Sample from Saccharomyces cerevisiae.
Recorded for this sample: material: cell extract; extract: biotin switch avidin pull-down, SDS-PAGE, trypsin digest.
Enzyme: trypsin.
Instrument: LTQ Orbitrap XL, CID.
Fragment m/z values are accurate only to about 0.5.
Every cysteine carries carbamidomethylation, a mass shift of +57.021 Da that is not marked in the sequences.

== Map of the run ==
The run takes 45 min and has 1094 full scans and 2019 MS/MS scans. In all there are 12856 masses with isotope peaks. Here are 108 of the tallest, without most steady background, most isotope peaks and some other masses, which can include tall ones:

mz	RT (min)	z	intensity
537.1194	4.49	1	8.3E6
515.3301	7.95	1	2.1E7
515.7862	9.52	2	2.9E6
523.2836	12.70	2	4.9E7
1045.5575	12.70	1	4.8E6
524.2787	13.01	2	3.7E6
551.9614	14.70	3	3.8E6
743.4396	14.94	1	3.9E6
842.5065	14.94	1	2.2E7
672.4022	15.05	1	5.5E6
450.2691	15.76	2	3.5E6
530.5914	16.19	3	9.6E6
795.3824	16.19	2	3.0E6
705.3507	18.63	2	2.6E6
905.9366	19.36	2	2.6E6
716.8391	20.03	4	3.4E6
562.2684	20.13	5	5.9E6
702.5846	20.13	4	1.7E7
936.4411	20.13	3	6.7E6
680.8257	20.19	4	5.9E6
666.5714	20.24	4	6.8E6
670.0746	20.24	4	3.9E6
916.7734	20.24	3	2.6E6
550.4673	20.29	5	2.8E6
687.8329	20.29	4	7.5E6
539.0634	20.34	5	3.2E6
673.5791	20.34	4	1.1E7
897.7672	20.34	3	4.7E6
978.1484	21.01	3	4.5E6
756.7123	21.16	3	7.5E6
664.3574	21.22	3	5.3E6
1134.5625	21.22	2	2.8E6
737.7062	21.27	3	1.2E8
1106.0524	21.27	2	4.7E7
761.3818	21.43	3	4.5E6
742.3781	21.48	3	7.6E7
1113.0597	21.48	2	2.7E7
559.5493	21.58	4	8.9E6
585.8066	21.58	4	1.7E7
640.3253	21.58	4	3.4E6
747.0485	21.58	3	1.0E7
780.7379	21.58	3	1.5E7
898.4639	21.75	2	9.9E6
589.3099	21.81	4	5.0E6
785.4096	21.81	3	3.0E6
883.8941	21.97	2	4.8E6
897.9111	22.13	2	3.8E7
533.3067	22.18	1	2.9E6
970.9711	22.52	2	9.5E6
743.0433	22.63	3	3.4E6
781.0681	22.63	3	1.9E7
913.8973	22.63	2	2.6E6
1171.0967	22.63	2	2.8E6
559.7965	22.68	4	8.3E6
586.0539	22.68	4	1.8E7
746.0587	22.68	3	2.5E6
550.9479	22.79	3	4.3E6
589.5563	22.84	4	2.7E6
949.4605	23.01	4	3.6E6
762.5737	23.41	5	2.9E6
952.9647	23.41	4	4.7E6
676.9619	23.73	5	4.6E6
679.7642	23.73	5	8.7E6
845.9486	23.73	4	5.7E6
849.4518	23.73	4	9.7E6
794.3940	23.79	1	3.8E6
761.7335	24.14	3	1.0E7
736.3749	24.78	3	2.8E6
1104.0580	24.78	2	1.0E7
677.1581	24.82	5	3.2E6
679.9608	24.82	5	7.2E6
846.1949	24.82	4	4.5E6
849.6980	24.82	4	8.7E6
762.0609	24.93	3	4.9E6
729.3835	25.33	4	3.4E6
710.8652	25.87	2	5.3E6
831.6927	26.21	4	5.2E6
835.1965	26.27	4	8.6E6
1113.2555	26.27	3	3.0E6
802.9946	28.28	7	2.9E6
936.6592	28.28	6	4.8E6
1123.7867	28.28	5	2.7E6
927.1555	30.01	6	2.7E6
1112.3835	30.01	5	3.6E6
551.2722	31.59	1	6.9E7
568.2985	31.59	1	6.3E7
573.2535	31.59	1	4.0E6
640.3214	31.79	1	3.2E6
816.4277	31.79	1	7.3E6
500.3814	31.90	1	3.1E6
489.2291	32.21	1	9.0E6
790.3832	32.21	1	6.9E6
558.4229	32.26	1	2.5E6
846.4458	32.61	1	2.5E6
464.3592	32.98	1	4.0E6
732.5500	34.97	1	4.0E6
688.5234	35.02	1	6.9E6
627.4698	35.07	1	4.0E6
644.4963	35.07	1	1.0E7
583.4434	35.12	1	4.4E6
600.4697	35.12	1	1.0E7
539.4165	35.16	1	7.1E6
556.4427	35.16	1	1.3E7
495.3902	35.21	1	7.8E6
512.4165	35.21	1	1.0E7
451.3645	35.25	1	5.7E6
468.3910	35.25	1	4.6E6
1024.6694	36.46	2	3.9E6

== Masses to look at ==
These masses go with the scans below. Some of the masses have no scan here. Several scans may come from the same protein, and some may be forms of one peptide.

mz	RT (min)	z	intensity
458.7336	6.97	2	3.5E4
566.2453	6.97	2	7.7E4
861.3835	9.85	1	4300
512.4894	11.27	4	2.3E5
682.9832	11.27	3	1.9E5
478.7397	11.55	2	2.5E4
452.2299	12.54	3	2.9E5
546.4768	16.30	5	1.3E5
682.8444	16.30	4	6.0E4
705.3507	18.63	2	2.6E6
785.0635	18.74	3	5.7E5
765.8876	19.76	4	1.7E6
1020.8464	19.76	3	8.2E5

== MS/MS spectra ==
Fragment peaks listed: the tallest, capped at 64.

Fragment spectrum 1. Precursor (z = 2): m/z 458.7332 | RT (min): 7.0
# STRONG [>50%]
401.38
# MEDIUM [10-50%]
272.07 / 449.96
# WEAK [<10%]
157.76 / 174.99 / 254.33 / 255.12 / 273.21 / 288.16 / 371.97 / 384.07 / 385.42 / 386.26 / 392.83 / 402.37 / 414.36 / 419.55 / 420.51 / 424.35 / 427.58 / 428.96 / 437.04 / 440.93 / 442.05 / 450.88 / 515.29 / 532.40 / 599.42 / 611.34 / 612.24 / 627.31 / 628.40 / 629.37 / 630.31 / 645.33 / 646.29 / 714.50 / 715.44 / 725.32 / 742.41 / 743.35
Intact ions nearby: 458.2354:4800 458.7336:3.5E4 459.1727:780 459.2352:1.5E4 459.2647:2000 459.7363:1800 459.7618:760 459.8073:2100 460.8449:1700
Identified fragments: y(1) (174.99), y(5) (645.33), y(6)^2 (401.38), b(2) (272.07), b(4) (515.29), b(5) (629.37), b(6) (742.41), b(6)^2 (371.97), y(5)-17 (628.40), a(6) (714.50), precursor-18^2 (449.96), b(5)+i (630.31), y(5)+i (646.29), b(6)+i (743.35)
What it could be: {"DRNENIR": "high, 99%"}
From: Adenylyl-sulfate kinase (MET14, Q02196)

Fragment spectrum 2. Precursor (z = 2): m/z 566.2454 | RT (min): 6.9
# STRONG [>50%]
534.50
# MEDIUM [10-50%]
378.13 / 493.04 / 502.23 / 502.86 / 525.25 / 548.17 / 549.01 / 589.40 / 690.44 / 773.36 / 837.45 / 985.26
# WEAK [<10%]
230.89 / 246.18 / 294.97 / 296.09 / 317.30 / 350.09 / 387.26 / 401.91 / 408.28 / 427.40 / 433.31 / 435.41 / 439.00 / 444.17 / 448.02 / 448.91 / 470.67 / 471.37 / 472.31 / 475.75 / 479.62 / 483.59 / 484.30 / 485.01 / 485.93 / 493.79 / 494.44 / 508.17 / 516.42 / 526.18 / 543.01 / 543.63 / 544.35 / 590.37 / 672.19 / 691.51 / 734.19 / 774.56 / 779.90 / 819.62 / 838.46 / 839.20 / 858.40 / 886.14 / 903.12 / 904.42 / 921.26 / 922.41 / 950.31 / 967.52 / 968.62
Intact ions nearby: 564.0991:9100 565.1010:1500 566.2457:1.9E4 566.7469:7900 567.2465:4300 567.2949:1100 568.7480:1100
Identified fragments: nothing assigned
What it could be: unassigned

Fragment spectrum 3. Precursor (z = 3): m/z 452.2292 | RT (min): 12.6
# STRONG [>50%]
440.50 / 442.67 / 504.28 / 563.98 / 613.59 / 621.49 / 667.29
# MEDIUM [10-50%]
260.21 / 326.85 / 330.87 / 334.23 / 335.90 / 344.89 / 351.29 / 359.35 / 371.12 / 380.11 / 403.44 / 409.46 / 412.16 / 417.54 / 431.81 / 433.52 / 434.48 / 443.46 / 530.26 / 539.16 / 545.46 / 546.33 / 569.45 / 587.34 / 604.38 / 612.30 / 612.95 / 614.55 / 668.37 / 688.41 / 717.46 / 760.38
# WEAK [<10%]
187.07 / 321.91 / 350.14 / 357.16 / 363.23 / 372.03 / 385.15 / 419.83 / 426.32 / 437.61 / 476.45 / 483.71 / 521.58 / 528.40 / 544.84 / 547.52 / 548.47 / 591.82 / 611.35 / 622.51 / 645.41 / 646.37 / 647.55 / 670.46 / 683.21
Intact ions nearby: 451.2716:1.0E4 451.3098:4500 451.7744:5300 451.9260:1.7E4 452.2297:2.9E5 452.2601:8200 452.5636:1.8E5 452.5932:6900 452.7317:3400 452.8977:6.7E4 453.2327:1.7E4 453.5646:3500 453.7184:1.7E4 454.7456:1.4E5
Identified fragments: y(2) (260.21), y(4) (504.28), y(5) (667.29), y(5)^2 (334.23), y(9)^2 (563.98), y(10)^2 (621.49), b(3) (357.16), b(5) (587.34), b(6) (688.41), b(6)^2 (344.89), b(8)^2 (483.71), b(9)^2 (548.47), y(5)+i (668.37)
What it could be: {"LDKETTYDEIK": "high, 99%"}
From: Glyceraldehyde-3-phosphate dehydrogenase 3 (TDH3, P00359) (or a close relative)

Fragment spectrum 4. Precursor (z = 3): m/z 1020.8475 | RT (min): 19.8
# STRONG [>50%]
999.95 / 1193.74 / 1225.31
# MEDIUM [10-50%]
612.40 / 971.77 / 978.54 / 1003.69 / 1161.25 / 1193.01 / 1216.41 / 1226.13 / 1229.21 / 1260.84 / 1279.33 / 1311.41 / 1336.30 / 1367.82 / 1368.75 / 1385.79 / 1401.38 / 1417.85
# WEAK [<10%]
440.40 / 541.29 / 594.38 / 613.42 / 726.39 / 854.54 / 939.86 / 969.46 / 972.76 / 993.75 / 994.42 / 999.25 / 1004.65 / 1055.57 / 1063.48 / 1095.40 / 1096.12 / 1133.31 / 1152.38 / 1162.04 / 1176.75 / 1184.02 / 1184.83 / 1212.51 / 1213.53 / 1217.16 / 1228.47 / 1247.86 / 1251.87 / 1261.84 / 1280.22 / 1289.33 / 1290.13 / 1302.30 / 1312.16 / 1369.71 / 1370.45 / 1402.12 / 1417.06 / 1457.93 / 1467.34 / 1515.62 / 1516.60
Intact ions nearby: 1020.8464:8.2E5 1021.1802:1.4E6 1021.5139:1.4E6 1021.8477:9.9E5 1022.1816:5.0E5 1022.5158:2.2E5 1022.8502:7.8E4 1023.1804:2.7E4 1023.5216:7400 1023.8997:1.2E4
Identified fragments: y(6) (726.39), y(7) (854.54), y(8) (969.46), y(10) (1212.51), y(12) (1368.75), y(13) (1515.62), y(17)^2 (1003.69), y(20)^2 (1133.31), y(21)^2 (1176.75), y(22)^2 (1225.31), y(23)^2 (1260.84), y(24)^2 (1311.41), y(25)^2 (1367.82), y(27)^3 (978.54), b(4) (440.40), b(5) (541.29), b(6) (612.40), b(11) (1055.57), b(26)^2 (1401.38), b(6)-18 (594.38), y(22)-18^2 or y(22)-17^2 (1216.41), b(6)+i (613.42), y(10)+i (1213.53), y(12)+i (1369.71), y(13)+i (1516.60)
What it could be: {"KVVITAPSSTAPM(ox)FVM(ox)GVNEDKYTSDLK": "high, 98%"}
From: a variant or close relative of Glyceraldehyde-3-phosphate dehydrogenase 3 (TDH3, P00359)

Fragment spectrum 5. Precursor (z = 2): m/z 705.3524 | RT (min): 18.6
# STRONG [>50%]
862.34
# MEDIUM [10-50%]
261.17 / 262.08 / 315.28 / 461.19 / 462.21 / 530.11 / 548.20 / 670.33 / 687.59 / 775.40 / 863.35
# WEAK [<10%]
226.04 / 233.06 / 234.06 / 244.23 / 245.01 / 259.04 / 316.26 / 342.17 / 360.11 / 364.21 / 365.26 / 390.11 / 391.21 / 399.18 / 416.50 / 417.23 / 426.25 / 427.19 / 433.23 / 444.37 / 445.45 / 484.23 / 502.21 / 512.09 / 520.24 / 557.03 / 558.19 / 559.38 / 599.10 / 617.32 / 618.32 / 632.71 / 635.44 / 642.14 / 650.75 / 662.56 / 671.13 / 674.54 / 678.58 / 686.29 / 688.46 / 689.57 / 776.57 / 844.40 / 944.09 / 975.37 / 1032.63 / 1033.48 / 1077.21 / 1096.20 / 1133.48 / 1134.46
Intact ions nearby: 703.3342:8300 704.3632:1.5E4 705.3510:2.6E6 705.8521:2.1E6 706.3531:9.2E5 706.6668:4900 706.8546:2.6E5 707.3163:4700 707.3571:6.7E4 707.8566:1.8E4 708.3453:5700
Identified fragments: y(2) (244.23), y(3) (315.28), y(4) (444.37), y(7) (775.40), y(8) (862.34), y(10) (1032.63), y(11) (1133.48), b(5) (548.20), b(6) (635.44), y(4)-18 (426.25), y(4)-17 (427.19), y(6)-18 (686.29), y(8)-18 (844.40), b(2)-18 (259.04), b(3)-18 (360.11), b(4)-18 (417.23), b(5)-18 (530.11), b(6)-18 (617.32), a(5) (520.24), b(6)-18+i (618.32), y(7)+i (776.57), y(8)+i (863.35), y(10)+i (1033.48), y(11)+i (1134.46)
What it could be: {"EFTGISAPYEAPK": "high, 99%"}
From: Adenylyl-sulfate kinase (MET14, Q02196)

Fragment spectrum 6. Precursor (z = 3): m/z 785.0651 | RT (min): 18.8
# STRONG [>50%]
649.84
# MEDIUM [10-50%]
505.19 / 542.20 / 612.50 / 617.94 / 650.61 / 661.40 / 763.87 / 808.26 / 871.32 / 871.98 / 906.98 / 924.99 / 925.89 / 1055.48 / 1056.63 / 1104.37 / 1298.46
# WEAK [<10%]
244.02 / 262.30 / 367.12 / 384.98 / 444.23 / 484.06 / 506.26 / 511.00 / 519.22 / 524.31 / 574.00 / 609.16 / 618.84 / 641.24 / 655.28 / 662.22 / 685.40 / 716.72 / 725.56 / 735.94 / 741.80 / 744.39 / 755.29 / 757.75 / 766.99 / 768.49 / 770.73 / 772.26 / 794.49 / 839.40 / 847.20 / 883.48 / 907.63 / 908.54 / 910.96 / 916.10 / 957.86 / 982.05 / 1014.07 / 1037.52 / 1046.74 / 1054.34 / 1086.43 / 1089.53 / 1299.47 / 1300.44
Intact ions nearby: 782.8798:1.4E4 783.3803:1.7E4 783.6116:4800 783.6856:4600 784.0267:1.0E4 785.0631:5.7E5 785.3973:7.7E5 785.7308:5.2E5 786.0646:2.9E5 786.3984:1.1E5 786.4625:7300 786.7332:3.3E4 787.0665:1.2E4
Relative to scan 4, the neutral mass is about 707.35 Da lighter. The peaks in common include that scan's b(6) and b(11). Moved by the same mass, divided by the ion's charge: that scan's y(10) to 505.19 (y(4) here), y(12) to 661.40 (y(6) here), y(13) to 808.26 (y(7) here), y(17)^2 to 649.84 (y(11)^2 here), y(22)^2 to 871.32 (y(16)^2 here).
Identified fragments: y(4) (505.19), y(6) (661.40), y(7) (808.26), y(9) (1054.34), y(11) (1298.46), y(11)^2 (649.84), y(12)^2 (685.40), y(13)^2 (735.94), y(16)^2 (871.32), y(17)^2 (906.98), y(19)^2 (1014.07), b(6) (612.50), b(9) (883.48), b(11) (1055.48), b(16)^2 (847.20), b(18)^2 (924.99), b(19)^2 (982.05), b(20)^2 (1046.74), y(2)-18 (244.02), b(5)-17 (524.31), b(18)-18^2 (916.10), b(21)^2 or y(21)-18^2 (1104.37), y(4)+i (506.26), y(6)+i (662.22), b(11)+i (1056.63), y(11)+i (1299.47)
What it could be: {"KVVITAPSSTAPM(ox)FVM(ox)GVNEDK": "high, 98%"}
From: a variant or close relative of Glyceraldehyde-3-phosphate dehydrogenase 3 (TDH3, P00359)

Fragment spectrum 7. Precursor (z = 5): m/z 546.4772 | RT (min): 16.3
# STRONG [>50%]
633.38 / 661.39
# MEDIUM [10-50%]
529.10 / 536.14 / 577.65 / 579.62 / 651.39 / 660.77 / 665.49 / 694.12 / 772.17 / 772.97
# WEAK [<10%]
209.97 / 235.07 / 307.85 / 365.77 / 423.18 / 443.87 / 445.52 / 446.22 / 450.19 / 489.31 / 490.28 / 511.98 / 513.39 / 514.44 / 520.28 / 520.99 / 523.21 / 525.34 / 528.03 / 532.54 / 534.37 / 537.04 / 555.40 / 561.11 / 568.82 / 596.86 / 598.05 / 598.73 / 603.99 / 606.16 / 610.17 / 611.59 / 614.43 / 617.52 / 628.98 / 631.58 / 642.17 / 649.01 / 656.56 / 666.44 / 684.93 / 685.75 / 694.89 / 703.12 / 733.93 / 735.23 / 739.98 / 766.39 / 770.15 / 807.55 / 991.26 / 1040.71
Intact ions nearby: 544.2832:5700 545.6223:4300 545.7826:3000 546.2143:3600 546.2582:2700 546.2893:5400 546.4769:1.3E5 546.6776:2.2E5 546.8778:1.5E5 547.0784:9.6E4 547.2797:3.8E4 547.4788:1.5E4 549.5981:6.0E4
Identified fragments: y(3) (423.18), y(5) (651.39), y(10)^2 (665.49), y(16)^3 (661.39), y(17)^2 (1040.71), y(17)^3 (694.12), y(19)^3 (772.17), y(4)-18 (520.28), y(5)-18 (633.38), y(14)^3 or b(16)-18^3 (603.99)
What it could be: {"AQSKPHVGDENVHHYQLHIDLYK": "high, 99%"}
From: Co-chaperone protein SBA1 (SBA1, P28707)

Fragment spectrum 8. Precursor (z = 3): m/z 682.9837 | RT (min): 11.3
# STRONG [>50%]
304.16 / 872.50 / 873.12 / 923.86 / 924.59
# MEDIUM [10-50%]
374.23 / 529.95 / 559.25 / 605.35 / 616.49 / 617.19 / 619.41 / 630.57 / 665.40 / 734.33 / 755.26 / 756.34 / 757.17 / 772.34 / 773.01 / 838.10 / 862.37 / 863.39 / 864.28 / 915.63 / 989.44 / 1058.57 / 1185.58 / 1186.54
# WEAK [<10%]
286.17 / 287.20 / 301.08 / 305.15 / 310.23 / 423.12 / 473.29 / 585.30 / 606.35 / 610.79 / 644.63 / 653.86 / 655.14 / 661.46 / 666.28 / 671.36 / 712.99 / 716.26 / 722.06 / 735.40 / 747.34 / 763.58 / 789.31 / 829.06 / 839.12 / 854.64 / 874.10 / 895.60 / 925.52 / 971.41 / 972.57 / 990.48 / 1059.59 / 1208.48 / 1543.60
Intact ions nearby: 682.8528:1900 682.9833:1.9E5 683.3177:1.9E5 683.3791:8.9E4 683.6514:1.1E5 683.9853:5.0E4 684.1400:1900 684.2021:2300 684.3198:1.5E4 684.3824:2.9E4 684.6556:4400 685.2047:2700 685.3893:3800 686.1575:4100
Identified fragments: y(2) (304.16), y(5) (605.35), y(6) (734.33), y(7) (862.37), y(9) (1058.57), y(9)^2 (529.95), y(11)^2 (644.63), y(13)^2 (756.34), y(14)^2 (838.10), y(14)^3 (559.25), y(15)^2 (895.60), y(16)^2 (923.86), y(16)^3 (616.49), b(9) (989.44), b(11) (1185.58), b(13)^2 (722.06), b(16)^2 (872.50), y(2)-18 (286.17), y(6)-18 (716.26), y(13)-18^2 (747.34), y(14)-18^2 (829.06), b(13)-18^2 (712.99), b(16)-18^2 (863.39), y(5)+i (606.35), y(6)+i (735.40), b(9)+i (990.48), y(9)+i (1059.59)
What it could be: {"SIGDYHSTQPVKEGEDER": "high, 99%"}
From: Phosphoadenosine phosphosulfate reductase (MET16, P18408)

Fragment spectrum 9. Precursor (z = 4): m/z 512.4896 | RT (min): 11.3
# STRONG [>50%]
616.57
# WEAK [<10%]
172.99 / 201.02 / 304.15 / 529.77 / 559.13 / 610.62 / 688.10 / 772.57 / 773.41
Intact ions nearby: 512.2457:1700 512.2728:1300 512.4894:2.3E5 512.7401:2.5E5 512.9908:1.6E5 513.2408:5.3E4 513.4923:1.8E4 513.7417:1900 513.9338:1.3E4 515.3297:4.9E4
Same neutral mass as scan 8, in a different charge state and at about the same time. Recurring here: scan 8's y(2), y(14)^3 and y(16)^3.
Identified fragments: y(2) (304.15), y(14)^3 (559.13), y(16)^3 (616.57), a(2) (172.99)
What it could be: {"SIGDYHSTQPVKEGEDER": "fairly high, 90%"}
From: Phosphoadenosine phosphosulfate reductase (MET16, P18408)

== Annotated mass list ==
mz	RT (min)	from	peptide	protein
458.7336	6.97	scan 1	DRNENIR	MET14
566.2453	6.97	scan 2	not assigned	-
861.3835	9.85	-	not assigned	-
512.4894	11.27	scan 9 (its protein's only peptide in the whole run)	SIGDYHSTQPVKEGEDER	MET16 (rests on one peptide)
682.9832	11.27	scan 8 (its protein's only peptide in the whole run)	SIGDYHSTQPVKEGEDER	MET16 (rests on one peptide)
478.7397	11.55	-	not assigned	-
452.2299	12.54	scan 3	LDKETTYDEIK	TDH3 (or a close relative)
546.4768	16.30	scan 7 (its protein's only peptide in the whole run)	AQSKPHVGDENVHHYQLHIDLYK	SBA1 (rests on one peptide)
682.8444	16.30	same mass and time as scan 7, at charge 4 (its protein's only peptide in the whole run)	AQSKPHVGDENVHHYQLHIDLYK	SBA1 (rests on one peptide)
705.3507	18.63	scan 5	EFTGISAPYEAPK	MET14
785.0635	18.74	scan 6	KVVITAPSSTAPM(ox)FVM(ox)GVNEDK	a variant or close relative of TDH3
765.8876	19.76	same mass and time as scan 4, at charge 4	KVVITAPSSTAPM(ox)FVM(ox)GVNEDKYTSDLK	a variant or close relative of TDH3
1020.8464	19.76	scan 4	KVVITAPSSTAPM(ox)FVM(ox)GVNEDKYTSDLK	a variant or close relative of TDH3

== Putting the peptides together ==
- Scans 1 and 5: 2 peptides of Adenylyl-sulfate kinase (MET14, Q02196). These scans cover residues 77-83 and 156-168 of its 202 residues.
- Scans 3, 4 and 6: 3 peptides of Glyceraldehyde-3-phosphate dehydrogenase 3 (TDH3, P00359) or of its close relatives.